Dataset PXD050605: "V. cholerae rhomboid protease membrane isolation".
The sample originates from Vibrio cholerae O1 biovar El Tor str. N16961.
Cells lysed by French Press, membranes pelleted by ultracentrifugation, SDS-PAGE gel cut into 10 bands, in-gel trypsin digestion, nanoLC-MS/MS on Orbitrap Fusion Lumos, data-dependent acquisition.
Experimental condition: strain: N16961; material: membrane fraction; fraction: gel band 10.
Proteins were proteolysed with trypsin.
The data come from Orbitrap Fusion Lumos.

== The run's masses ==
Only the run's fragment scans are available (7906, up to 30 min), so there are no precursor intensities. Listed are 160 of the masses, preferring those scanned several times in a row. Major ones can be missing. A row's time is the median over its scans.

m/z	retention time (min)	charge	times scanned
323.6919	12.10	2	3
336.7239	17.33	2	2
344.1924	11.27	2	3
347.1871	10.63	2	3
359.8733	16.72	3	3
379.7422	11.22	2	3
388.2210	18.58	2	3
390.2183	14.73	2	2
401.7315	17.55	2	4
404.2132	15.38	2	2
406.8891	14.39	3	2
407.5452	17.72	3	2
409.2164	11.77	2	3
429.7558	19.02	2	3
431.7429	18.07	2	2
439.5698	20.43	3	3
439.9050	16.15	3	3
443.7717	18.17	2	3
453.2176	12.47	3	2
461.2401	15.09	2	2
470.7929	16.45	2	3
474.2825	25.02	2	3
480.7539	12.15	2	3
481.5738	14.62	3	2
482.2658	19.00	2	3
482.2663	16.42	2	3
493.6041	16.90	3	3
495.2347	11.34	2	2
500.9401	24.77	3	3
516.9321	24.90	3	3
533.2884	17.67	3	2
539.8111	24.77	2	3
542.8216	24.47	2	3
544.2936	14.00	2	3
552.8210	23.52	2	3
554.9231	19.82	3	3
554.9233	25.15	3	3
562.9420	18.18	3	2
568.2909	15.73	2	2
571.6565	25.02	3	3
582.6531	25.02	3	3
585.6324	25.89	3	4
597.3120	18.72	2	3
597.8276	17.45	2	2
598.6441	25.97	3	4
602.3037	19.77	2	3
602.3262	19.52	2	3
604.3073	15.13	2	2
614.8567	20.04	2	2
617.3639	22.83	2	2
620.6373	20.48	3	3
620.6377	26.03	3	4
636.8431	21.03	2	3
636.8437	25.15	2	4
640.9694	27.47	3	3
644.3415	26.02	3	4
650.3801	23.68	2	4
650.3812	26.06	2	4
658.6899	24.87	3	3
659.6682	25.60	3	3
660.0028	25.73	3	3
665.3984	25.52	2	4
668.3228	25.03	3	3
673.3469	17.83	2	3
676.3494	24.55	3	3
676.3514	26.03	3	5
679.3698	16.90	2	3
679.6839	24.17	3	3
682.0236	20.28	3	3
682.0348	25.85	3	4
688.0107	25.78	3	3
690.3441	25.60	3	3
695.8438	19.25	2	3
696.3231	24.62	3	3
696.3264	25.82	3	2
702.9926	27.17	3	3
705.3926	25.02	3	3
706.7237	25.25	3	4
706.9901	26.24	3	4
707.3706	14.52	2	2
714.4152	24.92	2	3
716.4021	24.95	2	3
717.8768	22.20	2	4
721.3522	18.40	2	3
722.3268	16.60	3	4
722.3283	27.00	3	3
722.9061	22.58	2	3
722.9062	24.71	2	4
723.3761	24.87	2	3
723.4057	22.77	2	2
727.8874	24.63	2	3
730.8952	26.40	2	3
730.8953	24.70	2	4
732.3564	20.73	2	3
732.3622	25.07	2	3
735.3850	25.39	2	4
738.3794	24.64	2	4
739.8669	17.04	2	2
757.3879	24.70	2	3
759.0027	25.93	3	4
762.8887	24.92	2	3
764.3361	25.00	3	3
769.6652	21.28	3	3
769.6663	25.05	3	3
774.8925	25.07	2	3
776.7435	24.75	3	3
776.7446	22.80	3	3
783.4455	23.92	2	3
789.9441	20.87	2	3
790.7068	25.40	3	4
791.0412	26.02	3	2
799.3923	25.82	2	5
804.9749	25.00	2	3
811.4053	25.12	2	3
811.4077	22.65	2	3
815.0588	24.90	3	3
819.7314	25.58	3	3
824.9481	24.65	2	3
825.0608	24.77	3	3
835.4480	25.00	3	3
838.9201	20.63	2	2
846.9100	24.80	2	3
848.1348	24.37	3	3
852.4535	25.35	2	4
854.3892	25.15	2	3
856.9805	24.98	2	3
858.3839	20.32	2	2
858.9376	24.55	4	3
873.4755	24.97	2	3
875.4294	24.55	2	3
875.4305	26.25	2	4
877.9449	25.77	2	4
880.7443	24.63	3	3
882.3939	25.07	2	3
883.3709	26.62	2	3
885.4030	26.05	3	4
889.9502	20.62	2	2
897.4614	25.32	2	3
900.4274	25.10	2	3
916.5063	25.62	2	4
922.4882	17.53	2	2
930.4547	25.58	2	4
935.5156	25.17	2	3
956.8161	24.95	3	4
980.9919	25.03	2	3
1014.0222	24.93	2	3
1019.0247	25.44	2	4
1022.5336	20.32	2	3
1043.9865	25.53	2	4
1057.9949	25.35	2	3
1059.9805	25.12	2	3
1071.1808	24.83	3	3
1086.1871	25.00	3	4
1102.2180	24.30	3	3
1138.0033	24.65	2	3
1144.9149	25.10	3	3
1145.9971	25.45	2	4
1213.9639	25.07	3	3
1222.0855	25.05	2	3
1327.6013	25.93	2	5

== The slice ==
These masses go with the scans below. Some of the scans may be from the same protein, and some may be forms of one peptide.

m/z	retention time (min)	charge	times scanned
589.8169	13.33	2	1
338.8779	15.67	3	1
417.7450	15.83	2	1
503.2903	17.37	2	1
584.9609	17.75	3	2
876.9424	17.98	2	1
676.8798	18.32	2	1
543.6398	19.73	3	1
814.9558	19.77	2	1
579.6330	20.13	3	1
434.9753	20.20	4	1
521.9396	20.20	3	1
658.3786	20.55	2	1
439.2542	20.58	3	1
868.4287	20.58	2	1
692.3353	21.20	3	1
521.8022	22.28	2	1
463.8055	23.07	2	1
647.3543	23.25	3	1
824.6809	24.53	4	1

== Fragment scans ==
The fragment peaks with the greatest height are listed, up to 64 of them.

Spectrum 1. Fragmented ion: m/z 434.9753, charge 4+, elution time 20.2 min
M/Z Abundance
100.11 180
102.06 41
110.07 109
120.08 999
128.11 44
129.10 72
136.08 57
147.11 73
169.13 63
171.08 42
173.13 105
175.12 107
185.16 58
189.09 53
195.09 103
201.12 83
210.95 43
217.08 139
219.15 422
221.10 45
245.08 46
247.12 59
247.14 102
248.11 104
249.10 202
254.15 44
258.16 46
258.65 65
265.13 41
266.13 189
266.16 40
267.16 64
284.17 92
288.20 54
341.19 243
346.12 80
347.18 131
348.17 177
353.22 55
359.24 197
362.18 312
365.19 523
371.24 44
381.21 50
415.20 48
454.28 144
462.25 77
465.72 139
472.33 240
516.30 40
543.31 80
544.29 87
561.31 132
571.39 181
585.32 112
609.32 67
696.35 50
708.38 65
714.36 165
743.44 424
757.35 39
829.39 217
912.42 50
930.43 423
Possible peptides:
1) QHVPVFVTDEMIGHK (confident, 99%)
Protein: Small ribosomal subunit protein uS19 (rpsS, Q9KNY8)
Fragment annotation: E immonium 102.06, H immonium 110.07, F immonium 120.08, y1-H2O 129.10, y1 147.11, internal VT-CO 173.13, internal TD-CO 189.09, internal GH 195.09, internal VT 201.12, internal TD 217.08, internal VF-CO 219.15, internal DE 245.08, internal VF 247.14, b2-H2O 248.11, b2-NH3 249.10, b2 266.13, y2-H2O 266.16, y2 284.17, y3 341.19, internal TDE 346.12, b3-H2O 347.18, b3-NH3 348.17, b3 365.19, y7++ 415.20, y4 454.28, b4 462.25, y8++ 465.72, b5-H2O 543.31, b5-NH3 544.29, b5 561.31, y5 585.32, y6-H2O 696.35, b6 708.38, y6 714.36, y7 829.39, y8-H2O 912.42, y8 930.43

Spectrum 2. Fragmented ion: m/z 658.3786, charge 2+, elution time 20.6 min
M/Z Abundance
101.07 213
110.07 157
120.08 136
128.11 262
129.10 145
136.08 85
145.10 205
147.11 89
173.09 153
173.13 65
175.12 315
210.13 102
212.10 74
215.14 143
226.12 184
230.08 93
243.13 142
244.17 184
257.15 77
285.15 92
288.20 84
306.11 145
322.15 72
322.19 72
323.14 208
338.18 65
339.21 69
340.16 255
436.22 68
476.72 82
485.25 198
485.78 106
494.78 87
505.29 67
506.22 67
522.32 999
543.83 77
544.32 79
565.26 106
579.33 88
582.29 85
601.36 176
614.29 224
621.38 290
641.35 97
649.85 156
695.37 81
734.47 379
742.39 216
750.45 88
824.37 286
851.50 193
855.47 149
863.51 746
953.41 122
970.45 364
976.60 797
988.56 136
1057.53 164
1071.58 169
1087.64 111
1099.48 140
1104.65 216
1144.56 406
Possible peptides:
1) NPQLELVPHLR (confident, 99%)
Protein: Methyl-accepting chemotaxis protein (VC_A1069, Q9KKN3)
Fragment annotation: Q immonium 101.07, H immonium 110.07, y1 175.12, b2 212.10, internal LE-CO 215.14, internal PQ 226.12, internal LE 243.13, y2 288.20, b3-H2O 322.15, b3-NH3 323.14, b3 340.16, b4-NH3 436.22, y4 522.32, y9-H2O++ 543.83, y9-NH3++ 544.32, b5-NH3 565.26, b5 582.29, y10++ 601.36, y5 621.38, b6 695.37, y6 734.47, y7 863.51, y8 976.60, y9 1104.65

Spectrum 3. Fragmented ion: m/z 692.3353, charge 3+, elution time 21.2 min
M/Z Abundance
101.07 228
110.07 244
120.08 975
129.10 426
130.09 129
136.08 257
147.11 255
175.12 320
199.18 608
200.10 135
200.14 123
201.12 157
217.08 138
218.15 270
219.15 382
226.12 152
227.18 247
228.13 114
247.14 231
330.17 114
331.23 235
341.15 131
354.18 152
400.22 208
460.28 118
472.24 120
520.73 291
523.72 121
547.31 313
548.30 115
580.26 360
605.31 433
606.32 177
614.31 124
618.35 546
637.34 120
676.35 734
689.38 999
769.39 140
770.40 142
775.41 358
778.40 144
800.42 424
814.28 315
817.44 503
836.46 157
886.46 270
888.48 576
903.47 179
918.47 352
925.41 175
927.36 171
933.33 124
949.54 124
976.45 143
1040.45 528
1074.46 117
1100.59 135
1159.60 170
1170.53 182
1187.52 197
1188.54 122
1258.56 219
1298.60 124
Possible peptides:
1) ILNQHGDM[Oxidation]DFAQAASELAK (confident, 99%)
Protein: ATP synthase epsilon chain (atpC, Q9KNH6)
Fragment annotation: Q immonium 101.07, H immonium 110.07, F immonium 120.08, y1-H2O 129.10, y1-NH3 130.09, y1 147.11, a2 199.18, internal AQ 200.10, y2-H2O 200.14, y2-NH3 201.12, internal SE 217.08, y2 218.15, b2 227.18, internal LN 228.13, internal SEL 330.17, y3 331.23, y8-H2O++ 400.22, y4 460.28, b9++ 520.73, y5 547.31, y6 618.35, y7 689.38, y8-NH3 800.42, y8 817.44, y9 888.48, b9-CH4SO 976.45, b9 1040.45, b10 1187.52, b11 1258.56

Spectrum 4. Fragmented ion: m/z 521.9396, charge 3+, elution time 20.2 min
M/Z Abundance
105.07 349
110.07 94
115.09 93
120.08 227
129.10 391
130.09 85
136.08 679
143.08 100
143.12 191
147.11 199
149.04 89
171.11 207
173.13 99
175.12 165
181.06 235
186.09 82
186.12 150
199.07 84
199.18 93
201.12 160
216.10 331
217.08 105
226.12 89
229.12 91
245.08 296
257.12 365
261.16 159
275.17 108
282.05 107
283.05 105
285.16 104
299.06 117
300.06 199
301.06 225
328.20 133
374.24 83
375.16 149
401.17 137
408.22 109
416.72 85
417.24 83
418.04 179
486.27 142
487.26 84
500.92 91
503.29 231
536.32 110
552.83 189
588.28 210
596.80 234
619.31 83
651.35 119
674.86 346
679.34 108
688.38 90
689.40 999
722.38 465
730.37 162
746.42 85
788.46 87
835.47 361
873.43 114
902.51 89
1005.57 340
Possible peptides:
1) SQDEVGLLADKFNK (confident, 99%)
Protein: Methyl-accepting chemotaxis protein (VC_A1069, Q9KKN3)
Fragment annotation: F immonium 120.08, y1-H2O 129.10, y1-NH3 130.09, y1 147.11, b2-NH3 199.07, b2 216.10, y2 261.16, internal DEVG 401.17, y3 408.22, y9++ 503.29, y4 536.32, y10++ 552.83, y5 651.35, y12++ 674.86, y6 722.38, y13-NH3++ 730.37, y7 835.47, y9 1005.57

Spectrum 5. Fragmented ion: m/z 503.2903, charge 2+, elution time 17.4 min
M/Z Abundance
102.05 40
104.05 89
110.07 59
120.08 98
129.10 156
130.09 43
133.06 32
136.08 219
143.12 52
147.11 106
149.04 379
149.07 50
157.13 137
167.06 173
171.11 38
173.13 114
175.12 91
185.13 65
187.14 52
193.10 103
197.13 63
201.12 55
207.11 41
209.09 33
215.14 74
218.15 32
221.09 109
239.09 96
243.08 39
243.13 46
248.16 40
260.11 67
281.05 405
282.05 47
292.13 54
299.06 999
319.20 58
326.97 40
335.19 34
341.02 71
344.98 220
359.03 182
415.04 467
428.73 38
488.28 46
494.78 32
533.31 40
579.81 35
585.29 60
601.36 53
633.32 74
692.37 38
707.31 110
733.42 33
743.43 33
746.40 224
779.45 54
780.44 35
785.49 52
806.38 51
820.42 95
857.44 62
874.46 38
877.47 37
Possible peptides:
1) GYAILVNQK (probable, 90%)
Protein: Methyl-accepting chemotaxis protein (VC_A1069, Q9KKN3)
Fragment annotation: y1-H2O 129.10, y1-NH3 130.09, Y immonium 136.08, y1 147.11, a2 193.10, b3 292.13, y4 488.28, parent-NH3++ 494.78, y5 601.36, y7 785.49

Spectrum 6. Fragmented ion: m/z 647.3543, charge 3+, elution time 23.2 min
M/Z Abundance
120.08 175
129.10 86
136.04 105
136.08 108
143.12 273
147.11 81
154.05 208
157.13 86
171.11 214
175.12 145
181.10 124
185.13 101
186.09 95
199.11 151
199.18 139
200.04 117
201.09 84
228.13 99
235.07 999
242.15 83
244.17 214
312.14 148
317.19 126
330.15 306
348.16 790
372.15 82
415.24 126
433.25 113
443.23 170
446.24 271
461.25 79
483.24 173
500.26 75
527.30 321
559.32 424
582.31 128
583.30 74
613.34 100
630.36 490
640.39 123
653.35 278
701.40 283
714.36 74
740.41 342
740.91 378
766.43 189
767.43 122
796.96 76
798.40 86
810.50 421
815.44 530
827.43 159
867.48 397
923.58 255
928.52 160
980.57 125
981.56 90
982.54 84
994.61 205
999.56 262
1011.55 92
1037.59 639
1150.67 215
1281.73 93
Possible peptides:
1) SM[Oxidation]IIPTMIGLTIAVHNGR (confident, 99%)
Protein: Small ribosomal subunit protein uS19 (rpsS, Q9KNY8)
Fragment annotation: y1 175.12, b2 235.07, b3-H2O 330.15, b3 348.16, internal MIGL 415.24, b4-H2O 443.23, b4 461.25, y4 483.24, internal PTMIG 500.26, y5 582.31, internal PTMIGL 613.34, y6 653.35, y14++ 740.41, y14++ isotope 740.91, y7 766.43, y15++ 796.96, y8 867.48, y9 980.57, y10 1037.59, y11 1150.67
Further peaks fit a co-eluting peptide: GDGAALGLLPWPK/2 at m/z 647.86, with y1 147.11, y2 244.17, b5 372.15, y4 527.30, y8 923.58, y9 994.61

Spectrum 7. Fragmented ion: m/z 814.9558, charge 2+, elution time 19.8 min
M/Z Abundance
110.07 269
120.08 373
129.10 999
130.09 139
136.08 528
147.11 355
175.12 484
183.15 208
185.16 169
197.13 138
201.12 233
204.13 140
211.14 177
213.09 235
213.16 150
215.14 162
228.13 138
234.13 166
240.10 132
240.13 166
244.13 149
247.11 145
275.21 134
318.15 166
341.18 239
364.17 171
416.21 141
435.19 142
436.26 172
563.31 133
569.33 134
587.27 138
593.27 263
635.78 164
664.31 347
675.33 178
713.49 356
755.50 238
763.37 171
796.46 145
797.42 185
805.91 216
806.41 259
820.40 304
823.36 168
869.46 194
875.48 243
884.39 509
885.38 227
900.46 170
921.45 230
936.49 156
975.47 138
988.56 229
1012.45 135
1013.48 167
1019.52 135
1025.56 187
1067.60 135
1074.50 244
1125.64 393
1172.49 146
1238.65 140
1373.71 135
Possible peptides:
1) AAITFHLDVVSAEKK (confident, 99%)
Protein: ATP synthase epsilon chain (atpC, Q9KNH6)
Fragment annotation: H immonium 110.07, F immonium 120.08, y1-H2O 129.10, y1-NH3 130.09, y1 147.11, y2 275.21, y10++ 563.31, b8 869.46, y8 875.48, y9 988.56, b10 1067.60, y10 1125.64

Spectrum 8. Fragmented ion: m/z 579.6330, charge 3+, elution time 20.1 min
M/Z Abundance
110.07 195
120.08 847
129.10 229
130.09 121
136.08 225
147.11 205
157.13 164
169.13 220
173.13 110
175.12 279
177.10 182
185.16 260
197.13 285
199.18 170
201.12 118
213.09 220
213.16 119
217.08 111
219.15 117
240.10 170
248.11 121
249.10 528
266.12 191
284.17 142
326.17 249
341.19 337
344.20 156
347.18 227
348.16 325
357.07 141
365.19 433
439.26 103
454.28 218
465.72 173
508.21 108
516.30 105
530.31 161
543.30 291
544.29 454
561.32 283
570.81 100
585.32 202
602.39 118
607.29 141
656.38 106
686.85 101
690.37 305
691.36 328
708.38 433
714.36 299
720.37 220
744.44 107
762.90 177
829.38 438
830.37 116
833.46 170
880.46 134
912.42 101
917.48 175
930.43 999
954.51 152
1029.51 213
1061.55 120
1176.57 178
The same neutral mass as scan 1, at another charge and at about the same time. The peaks in common include scan 1's y2, y3, y4, y5, y6, y7, y8 and y8++.
Possible peptides:
1) QHVPVFVTDEMIGHK (confident, 99%)
Protein: Small ribosomal subunit protein uS19 (rpsS, Q9KNY8)
Fragment annotation: H immonium 110.07, F immonium 120.08, y1-H2O 129.10, y1-NH3 130.09, y1 147.11, internal VP-CO 169.13, internal VT-CO 173.13, internal VP 197.13, internal VT 201.12, internal TD 217.08, b2-H2O 248.11, b2-NH3 249.10, b2 266.12, y2 284.17, y3 341.19, internal PVF 344.20, b3-H2O 347.18, b3-NH3 348.16, b3 365.19, y4 454.28, y8++ 465.72, b5-H2O 543.30, b5-NH3 544.29, b5 561.32, y5 585.32, y12++ 686.85, b6-H2O 690.37, b6-NH3 691.36, b6 708.38, y6 714.36, y7 829.38, y8-H2O 912.42, y8 930.43, y9 1029.51, y10 1176.57

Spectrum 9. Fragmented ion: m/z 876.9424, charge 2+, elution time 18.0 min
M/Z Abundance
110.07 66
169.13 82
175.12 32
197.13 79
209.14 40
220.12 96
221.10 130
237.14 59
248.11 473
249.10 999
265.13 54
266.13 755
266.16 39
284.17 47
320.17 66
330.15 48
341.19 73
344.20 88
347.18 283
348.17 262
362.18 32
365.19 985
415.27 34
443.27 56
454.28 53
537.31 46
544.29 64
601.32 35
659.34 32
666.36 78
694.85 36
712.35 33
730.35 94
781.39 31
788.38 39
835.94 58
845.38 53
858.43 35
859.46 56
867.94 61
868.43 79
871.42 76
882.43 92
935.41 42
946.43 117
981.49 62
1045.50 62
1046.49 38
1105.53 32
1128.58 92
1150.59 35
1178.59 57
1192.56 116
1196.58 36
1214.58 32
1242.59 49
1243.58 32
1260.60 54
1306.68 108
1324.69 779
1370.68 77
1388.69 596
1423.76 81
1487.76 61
Against scan 8, this peptide measures about 15.99 Da heavier. Recurring here: scan 8's b2, b3, y2, y3 and y4. Moved by the same mass: scan 8's y5 to 601.32, y6 to 730.35, y7 to 845.38, y8 to 946.43, y9 to 1045.50.
Possible peptides:
1) QHVPVFVTDEM[Oxidation]IGHK (confident, 99%)
Protein: Small ribosomal subunit protein uS19 (rpsS, Q9KNY8)
Fragment annotation: H immonium 110.07, internal VP-CO 169.13, internal VP 197.13, internal HV-CO 209.14, internal HV 237.14, b2-H2O 248.11, b2-NH3 249.10, b2 266.13, y2-H2O 266.16, y2 284.17, y3 341.19, internal PVF 344.20, b3-H2O 347.18, b3-NH3 348.17, b3 365.19, internal VPVF 443.27, y4 454.28, y5-CH4SO 537.31, b5-NH3 544.29, y5 601.32, internal PVFVTD 659.34, y6-CH4SO 666.36, y12++ 694.85, y6-H2O 712.35, y6 730.35, y7-CH4SO 781.39, y7 845.38, parent-H2O++ 867.94, parent-NH3++ 868.43, y8-CH4SO 882.43, y8 946.43, y9-CH4SO 981.49, y9 1045.50, y10-CH4SO 1128.58, y10 1192.56, y12-CH4SO 1324.69, y12-H2O 1370.68, y12 1388.69, y13-CH4SO 1423.76, y13 1487.76

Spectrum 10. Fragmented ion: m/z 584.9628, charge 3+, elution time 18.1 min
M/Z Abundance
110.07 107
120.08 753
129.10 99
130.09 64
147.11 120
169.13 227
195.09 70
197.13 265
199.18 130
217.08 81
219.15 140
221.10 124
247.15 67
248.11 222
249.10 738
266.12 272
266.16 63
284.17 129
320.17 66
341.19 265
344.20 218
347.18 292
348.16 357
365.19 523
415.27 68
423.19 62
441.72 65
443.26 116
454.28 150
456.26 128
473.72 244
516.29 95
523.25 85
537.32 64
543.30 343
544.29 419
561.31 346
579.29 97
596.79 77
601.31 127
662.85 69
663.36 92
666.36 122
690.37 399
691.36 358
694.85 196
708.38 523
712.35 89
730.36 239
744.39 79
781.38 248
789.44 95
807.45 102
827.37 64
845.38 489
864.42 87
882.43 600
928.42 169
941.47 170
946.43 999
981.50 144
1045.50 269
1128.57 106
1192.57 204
The same neutral mass as scan 9, at another charge and at about the same time. The peaks in common include that scan's y4, y5, y6, y7, y8, y9, y10 and y12++.
Possible peptides:
1) QHVPVFVTDEM[Oxidation]IGHK (confident, 99%)
Protein: Small ribosomal subunit protein uS19 (rpsS, Q9KNY8)
Fragment annotation: H immonium 110.07, F immonium 120.08, y1-H2O 129.10, y1-NH3 130.09, y1 147.11, internal VP-CO 169.13, internal GH 195.09, internal VP 197.13, internal TD 217.08, internal VF-CO 219.15, internal VF 247.15, b2-H2O 248.11, b2-NH3 249.10, b2 266.12, y2-H2O 266.16, y2 284.17, y3 341.19, internal PVF 344.20, b3-H2O 347.18, b3-NH3 348.16, b3 365.19, y7++ 423.19, y8-CH4SO++ 441.72, internal VPVF 443.26, y4 454.28, y8++ 473.72, y9++ 523.25, b5-H2O 543.30, b5-NH3 544.29, b5 561.31, parent-NH3+++ 579.29, y10++ 596.79, y5 601.31, y12-CH4SO++ 662.85, y6-CH4SO 666.36, b6-H2O 690.37, b6-NH3 691.36, y12++ 694.85, b6 708.38, y6-H2O 712.35, y6 730.36, y13++ 744.39, y7-CH4SO 781.38, b7-H2O 789.44, b7 807.45, y7-H2O 827.37, y7 845.38, y8-CH4SO 882.43, y8-H2O 928.42, y8 946.43, y9-CH4SO 981.50, y9 1045.50, y10-CH4SO 1128.57, y10 1192.57

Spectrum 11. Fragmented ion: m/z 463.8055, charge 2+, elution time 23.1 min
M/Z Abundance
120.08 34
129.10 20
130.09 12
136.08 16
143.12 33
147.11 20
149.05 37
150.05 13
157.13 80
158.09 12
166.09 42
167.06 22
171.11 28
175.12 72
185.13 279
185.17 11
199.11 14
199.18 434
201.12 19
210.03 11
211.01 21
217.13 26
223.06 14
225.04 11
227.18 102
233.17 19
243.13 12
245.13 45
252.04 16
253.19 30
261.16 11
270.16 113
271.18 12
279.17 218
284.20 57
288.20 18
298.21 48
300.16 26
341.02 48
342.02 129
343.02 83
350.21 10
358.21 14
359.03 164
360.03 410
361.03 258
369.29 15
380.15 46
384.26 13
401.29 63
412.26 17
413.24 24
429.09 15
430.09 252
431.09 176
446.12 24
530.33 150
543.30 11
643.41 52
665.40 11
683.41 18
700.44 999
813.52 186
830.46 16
Possible peptides:
1) LLGIELLR (confident, 99%)
Protein: ATP-dependent Clp protease, ATP-binding subunit ClpA (VC_1144, Q9KSW2)
Fragment annotation: internal LG-CO 143.12, y1-NH3 158.09, internal LG 171.11, y1 175.12, a2 199.18, b2 227.18, internal IE 243.13, y2-NH3 271.18, b3 284.20, y2 288.20, internal GIE 300.16, y3-NH3 384.26, y3 401.29, internal LGIE 413.24, y4 530.33, y5 643.41, y6-NH3 683.41, y6 700.44, y7 813.52

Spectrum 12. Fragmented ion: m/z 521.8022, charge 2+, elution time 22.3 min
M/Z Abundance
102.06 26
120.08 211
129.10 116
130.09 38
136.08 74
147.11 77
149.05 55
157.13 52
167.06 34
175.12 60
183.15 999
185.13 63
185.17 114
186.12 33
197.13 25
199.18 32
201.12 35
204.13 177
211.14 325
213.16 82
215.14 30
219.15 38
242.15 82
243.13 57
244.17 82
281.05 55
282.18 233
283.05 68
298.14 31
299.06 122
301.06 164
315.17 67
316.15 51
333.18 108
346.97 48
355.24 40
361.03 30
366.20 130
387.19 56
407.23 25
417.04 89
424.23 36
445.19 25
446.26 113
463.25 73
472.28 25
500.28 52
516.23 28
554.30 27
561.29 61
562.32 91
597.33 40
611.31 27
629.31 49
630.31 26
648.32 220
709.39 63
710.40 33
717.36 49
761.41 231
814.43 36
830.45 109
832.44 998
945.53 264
Possible peptides:
1) VLLYFYPK (probable, 90%)
Protein: thioredoxin-dependent peroxiredoxin (VC_2160, Q9KQ44)
Fragment annotation: F immonium 120.08, y1-H2O 129.10, y1-NH3 130.09, Y immonium 136.08, y1 147.11, a2 185.17, b2 213.16, y2 244.17, y3 407.23, y4 554.30, y5 717.36, y6 830.45

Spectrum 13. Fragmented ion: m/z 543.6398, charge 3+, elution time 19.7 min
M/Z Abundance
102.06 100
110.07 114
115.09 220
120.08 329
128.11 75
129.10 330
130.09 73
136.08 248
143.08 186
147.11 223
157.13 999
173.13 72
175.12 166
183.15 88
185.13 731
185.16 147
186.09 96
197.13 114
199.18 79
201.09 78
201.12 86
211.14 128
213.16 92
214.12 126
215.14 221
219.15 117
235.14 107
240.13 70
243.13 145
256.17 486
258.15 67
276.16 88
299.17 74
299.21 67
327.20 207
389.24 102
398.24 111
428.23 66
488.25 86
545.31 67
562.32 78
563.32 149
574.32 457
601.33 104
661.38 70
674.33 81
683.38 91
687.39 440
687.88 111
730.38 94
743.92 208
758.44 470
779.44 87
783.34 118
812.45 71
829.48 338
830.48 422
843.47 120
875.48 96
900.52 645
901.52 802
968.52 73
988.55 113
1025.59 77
Same neutral mass as scan 7, at another charge and at about the same time. Shared peaks include that scan's y1, y8 and y10++.
Possible peptides:
1) AAITFHLDVVSAEKK (probable, 95%)
Protein: ATP synthase epsilon chain (atpC, Q9KNH6)
Fragment annotation: E immonium 102.06, H immonium 110.07, a2 115.09, F immonium 120.08, y1-H2O 129.10, y1-NH3 130.09, b2 143.08, y1 147.11, internal VSA-H2O 240.13, b3 256.17, internal VSA 258.15, y5 562.32, y10++ 563.32, y13++ 743.92, y14++ 779.44, y8 875.48, b9 968.52

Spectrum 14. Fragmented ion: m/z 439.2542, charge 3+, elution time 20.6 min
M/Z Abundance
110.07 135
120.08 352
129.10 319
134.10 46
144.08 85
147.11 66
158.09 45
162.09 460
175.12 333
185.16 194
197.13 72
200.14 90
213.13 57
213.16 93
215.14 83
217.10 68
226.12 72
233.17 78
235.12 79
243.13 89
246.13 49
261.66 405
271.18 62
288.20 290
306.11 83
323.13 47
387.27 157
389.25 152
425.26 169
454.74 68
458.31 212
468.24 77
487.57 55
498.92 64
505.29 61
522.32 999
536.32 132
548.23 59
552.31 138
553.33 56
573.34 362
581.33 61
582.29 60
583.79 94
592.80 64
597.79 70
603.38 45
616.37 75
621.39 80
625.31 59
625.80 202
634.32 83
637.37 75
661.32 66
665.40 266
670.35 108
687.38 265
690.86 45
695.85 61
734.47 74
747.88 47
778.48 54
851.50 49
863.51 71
The same neutral mass as scan 2, at another charge and at about the same time. Shared peaks include scan 2's b5, y1, y2, y4, y5, y6 and y7.
Possible peptides:
1) NPQLELVPHLR (confident, 99%)
Protein: Methyl-accepting chemotaxis protein (VC_A1069, Q9KKN3)
Fragment annotation: H immonium 110.07, y1-NH3 158.09, y1 175.12, y3++ 213.13, y4++ 261.66, y2-NH3 271.18, y2 288.20, b3-NH3 323.13, y3 425.26, internal PQLE 468.24, y4-NH3 505.29, y4 522.32, internal PQLEL 581.33, b5 582.29, y5 621.39, y6 734.47, y7 863.51
Further peaks fit a co-eluting peptide: NDVHTLTFTLR/3 at m/z 439.57, with y3 389.25, y4 536.32, y5 637.37, y7 851.50

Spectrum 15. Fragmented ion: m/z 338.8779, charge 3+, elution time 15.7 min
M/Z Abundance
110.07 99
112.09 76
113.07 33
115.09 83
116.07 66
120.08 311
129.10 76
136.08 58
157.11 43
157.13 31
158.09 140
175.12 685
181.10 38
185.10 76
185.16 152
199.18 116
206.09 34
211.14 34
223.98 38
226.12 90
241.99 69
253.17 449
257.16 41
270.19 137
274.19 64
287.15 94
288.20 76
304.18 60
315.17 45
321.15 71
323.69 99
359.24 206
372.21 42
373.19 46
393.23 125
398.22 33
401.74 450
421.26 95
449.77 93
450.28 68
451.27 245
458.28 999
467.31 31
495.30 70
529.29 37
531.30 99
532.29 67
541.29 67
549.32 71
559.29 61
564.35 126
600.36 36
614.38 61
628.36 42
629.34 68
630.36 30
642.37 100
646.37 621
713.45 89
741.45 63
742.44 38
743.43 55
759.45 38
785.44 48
Possible peptides:
1) VIRPQFVR (confident, 99%)
Protein: DUF3379 domain-containing protein (VC_1044, Q9KT61)
Fragment annotation: R-NH3 immonium 112.09, F immonium 120.08, y1-H2O 157.11, y1-NH3 158.09, y1 175.12, a2 185.16, internal PQ 226.12, y2-NH3 257.16, internal IR 270.19, y2 274.19, y5-NH3++ 315.17, y5++ 323.69, internal PQF 373.19, y6-NH3++ 393.23, y6++ 401.74, y3 421.26, y7-NH3++ 449.77, y7++ 458.28, internal IRPQ 495.30, internal RPQF 529.29, y4-NH3 532.29, y4 549.32, y5-NH3 629.34, y5 646.37, a6 713.45, b6 741.45, y6-NH3 785.44

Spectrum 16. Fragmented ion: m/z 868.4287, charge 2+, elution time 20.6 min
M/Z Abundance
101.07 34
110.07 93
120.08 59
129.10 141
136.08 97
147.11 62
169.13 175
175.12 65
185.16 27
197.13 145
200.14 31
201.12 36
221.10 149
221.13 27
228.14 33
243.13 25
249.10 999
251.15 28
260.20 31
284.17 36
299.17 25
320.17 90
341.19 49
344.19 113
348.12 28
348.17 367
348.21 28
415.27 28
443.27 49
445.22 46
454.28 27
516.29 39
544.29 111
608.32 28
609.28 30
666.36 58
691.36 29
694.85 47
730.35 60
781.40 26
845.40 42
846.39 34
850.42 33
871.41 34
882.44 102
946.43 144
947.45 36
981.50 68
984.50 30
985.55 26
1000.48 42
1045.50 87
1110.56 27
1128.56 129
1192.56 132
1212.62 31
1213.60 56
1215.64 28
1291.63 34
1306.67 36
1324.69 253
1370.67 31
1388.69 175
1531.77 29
Relative to scan 10, this peptide measures about 17.02 Da lighter. The peaks in common include that scan's y2, y3, y4, y6, y8, y9, y10 and y12++. Moved by the same mass: scan 10's b2 to 249.10, b3 to 348.17, b5 to 544.29, b6 to 691.36.
Possible peptides:
1) [Gln->pyro-Glu]-QHVPVFVTDEM[Oxidation]IGHK (confident, 99%)
Protein: Small ribosomal subunit protein uS19 (rpsS, Q9KNY8)
Fragment annotation: Q immonium 101.07, H immonium 110.07, F immonium 120.08, y1-H2O 129.10, y1 147.11, internal VP-CO 169.13, internal VP 197.13, internal VT 201.12, a2 221.10, b2 249.10, y2 284.17, a3 320.17, y3 341.19, internal PVF 344.19, b3 348.17, internal VPVF 443.27, b4 445.22, y4 454.28, a5 516.29, b5 544.29, y6-CH4SO 666.36, b6 691.36, y12++ 694.85, y6 730.35, y8-CH4SO 882.44, y8 946.43, y9-CH4SO 981.50, y9 1045.50, y10 1192.56, y11 1291.63, y12-CH4SO 1324.69, y12-H2O 1370.67, y12 1388.69

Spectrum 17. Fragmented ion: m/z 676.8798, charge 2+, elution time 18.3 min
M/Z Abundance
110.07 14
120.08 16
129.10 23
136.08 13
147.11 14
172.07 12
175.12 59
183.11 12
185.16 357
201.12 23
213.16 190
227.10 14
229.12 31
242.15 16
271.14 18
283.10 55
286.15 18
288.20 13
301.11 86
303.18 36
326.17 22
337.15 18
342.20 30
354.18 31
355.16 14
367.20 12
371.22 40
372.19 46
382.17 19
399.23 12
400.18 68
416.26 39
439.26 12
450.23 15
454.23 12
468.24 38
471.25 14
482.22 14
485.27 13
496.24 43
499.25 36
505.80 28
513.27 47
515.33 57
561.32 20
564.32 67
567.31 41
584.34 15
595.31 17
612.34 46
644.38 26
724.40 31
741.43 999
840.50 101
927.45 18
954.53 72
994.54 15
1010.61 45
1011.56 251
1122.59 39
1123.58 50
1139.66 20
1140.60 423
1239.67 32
Possible peptides:
1) IVEGNVPEVIQR (confident, 99%)
Protein: ATP-dependent Clp protease, ATP-binding subunit ClpA (VC_1144, Q9KSW2)
Fragment annotation: internal GN 172.07, y1 175.12, a2 185.16, internal VE-CO 201.12, b2 213.16, internal PE 227.10, internal VE 229.12, internal IQ 242.15, internal GNV 271.14, internal EGN-H2O 283.10, internal EGN 301.11, y2 303.18, internal VPE 326.17, b3 342.20, y6++ 371.22, internal VEGN 400.18, y3 416.26, internal PEVI 439.26, a5 485.27, b5-NH3 496.24, b5 513.27, y4 515.33, internal PEVIQ 567.31, a6 584.34, b6-NH3 595.31, b6 612.34, y5 644.38, y6-NH3 724.40, y6 741.43, y7 840.50, y8 954.53, y9-NH3 994.54, y9 1011.56, y10-H2O 1122.59, y10-NH3 1123.58, y10 1140.60, y11 1239.67

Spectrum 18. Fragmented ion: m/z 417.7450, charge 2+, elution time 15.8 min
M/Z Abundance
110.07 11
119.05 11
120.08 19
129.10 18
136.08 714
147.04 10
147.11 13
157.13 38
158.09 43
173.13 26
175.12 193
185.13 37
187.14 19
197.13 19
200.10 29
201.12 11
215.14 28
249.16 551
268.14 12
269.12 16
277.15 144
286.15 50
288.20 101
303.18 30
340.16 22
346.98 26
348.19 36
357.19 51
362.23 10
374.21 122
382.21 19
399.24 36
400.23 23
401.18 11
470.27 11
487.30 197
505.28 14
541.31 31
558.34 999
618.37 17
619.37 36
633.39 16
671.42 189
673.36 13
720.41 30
Possible peptides:
1) YLALAQR (confident, 99%)
Protein: Iron-sulfur cluster carrier protein (VC_1037, Q9KT68)
Fragment annotation: Y immonium 136.08, internal LA-CO 157.13, y1-NH3 158.09, y1 175.12, internal LA 185.13, internal AQ 200.10, a2 249.16, b2 277.15, y2-NH3 286.15, y2 303.18, b3 348.19, y3-NH3 357.19, y3 374.21, y4-NH3 470.27, y4 487.30, y5-NH3 541.31, y5 558.34, y6 671.42

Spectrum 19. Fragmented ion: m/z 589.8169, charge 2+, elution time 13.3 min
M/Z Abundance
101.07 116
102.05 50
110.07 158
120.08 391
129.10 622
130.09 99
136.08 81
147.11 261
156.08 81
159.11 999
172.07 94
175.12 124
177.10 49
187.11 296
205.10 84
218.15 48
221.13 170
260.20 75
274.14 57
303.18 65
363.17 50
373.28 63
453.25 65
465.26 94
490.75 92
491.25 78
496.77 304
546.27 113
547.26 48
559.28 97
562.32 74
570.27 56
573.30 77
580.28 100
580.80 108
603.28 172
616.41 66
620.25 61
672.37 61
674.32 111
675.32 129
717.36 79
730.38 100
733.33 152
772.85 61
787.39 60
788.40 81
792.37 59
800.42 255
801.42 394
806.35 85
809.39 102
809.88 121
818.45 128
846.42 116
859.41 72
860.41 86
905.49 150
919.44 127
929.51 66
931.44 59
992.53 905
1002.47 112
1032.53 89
Possible peptides:
1) SVSSSDKDILK (confident, 99%)
Protein: ATP-dependent Clp protease, ATP-binding subunit ClpA (VC_1144, Q9KSW2)
Fragment annotation: y1-H2O 129.10, y1-NH3 130.09, y1 147.11, a2 159.11, b2 187.11, y2 260.20, b3 274.14, y3 373.28, y8++ 453.25, y9++ 496.77, parent-H2O++ 580.80, y5 616.41, b8 806.35, y7 818.45, y8 905.49, b9 919.44, y9 992.53, b10 1032.53

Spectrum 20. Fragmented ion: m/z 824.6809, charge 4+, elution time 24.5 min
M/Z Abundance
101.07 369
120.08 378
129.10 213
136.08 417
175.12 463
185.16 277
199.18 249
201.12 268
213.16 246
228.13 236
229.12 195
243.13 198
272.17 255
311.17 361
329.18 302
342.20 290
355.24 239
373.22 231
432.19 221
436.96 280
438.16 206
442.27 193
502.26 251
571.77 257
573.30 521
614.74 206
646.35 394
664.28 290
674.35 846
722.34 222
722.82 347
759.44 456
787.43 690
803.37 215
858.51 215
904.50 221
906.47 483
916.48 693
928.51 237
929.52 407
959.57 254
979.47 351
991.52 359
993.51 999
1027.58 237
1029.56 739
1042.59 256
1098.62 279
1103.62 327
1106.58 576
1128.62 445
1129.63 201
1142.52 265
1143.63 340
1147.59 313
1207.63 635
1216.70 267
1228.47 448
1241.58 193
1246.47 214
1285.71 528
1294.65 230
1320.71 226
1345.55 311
Possible peptides:
1) LHGHEEYIYVSGGIVEVQPGTATVLADTAIR (probable, 90%)
Protein: ATP synthase epsilon chain (atpC, Q9KNH6)
Fragment annotation: Q immonium 101.07, Y immonium 136.08, y1 175.12, b9++ 571.77, y6 646.35, y7 759.44, y8 858.51, y9 959.57, b8 979.47, b9 1142.52, b10 1241.58, y13 1285.71
Further peaks fit a co-eluting peptide: HSIM[Oxidation]ENQMDGSVVLEITAETPR/3 at m/z 825.06, with y2 272.17, y3 373.22, y4 502.26, y5 573.30, y6 674.35, y7 787.43, y8 916.48, y9 1029.56, b12 1345.55

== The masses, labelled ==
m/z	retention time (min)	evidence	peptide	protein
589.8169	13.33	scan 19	SVSSSDKDILK	ATP-dependent Clp protease, ATP-binding subunit ClpA (Q9KSW2)
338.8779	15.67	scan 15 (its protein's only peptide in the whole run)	VIRPQFVR	DUF3379 domain-containing protein (Q9KT61) (rests on one peptide)
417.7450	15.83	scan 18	YLALAQR	Iron-sulfur cluster carrier protein (Q9KT68)
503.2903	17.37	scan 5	GYAILVNQK	Methyl-accepting chemotaxis protein (Q9KKN3)
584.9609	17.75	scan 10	QHVPVFVTDEM[Oxidation]IGHK	rpsS
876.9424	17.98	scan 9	QHVPVFVTDEM[Oxidation]IGHK	rpsS
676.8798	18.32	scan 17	IVEGNVPEVIQR	ATP-dependent Clp protease, ATP-binding subunit ClpA (Q9KSW2)
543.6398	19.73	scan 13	AAITFHLDVVSAEKK	atpC
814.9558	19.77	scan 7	AAITFHLDVVSAEKK	atpC
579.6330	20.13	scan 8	QHVPVFVTDEMIGHK	rpsS
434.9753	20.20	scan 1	QHVPVFVTDEMIGHK	rpsS
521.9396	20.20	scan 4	SQDEVGLLADKFNK	Methyl-accepting chemotaxis protein (Q9KKN3)
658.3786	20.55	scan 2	NPQLELVPHLR	Methyl-accepting chemotaxis protein (Q9KKN3)
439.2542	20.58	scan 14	NPQLELVPHLR	Methyl-accepting chemotaxis protein (Q9KKN3)
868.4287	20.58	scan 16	[Gln->pyro-Glu]-QHVPVFVTDEM[Oxidation]IGHK	rpsS
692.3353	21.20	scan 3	ILNQHGDM[Oxidation]DFAQAASELAK	atpC
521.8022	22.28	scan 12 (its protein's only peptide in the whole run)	VLLYFYPK	thioredoxin-dependent peroxiredoxin (Q9KQ44) (rests on one peptide)
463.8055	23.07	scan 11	LLGIELLR	ATP-dependent Clp protease, ATP-binding subunit ClpA (Q9KSW2)
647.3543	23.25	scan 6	SM[Oxidation]IIPTMIGLTIAVHNGR	rpsS
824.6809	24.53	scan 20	LHGHEEYIYVSGGIVEVQPGTATVLADTAIR	atpC

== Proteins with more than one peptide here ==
- Scans 1, 6, 8, 9, 10 and 16: 2 peptides of Small ribosomal subunit protein uS19 (rpsS, Q9KNY8). These scans cover residues 38-70 of its 92 residues.
- Scans 2, 4, 5 and 14: 3 peptides of Methyl-accepting chemotaxis protein (VC_A1069, Q9KKN3). These scans cover residues 86-96, 199-207 and 339-352 of its 639 residues.
- Scans 3, 7, 13 and 20: 3 peptides of ATP synthase epsilon chain (atpC, Q9KNH6). These scans cover residues 2-16, 57-87 and 107-125 of its 140 residues.
- Scans 11, 17 and 19: 3 peptides of ATP-dependent Clp protease, ATP-binding subunit ClpA (VC_1144, Q9KSW2). These scans cover residues 234-245, 443-453 and 514-521 of its 756 residues.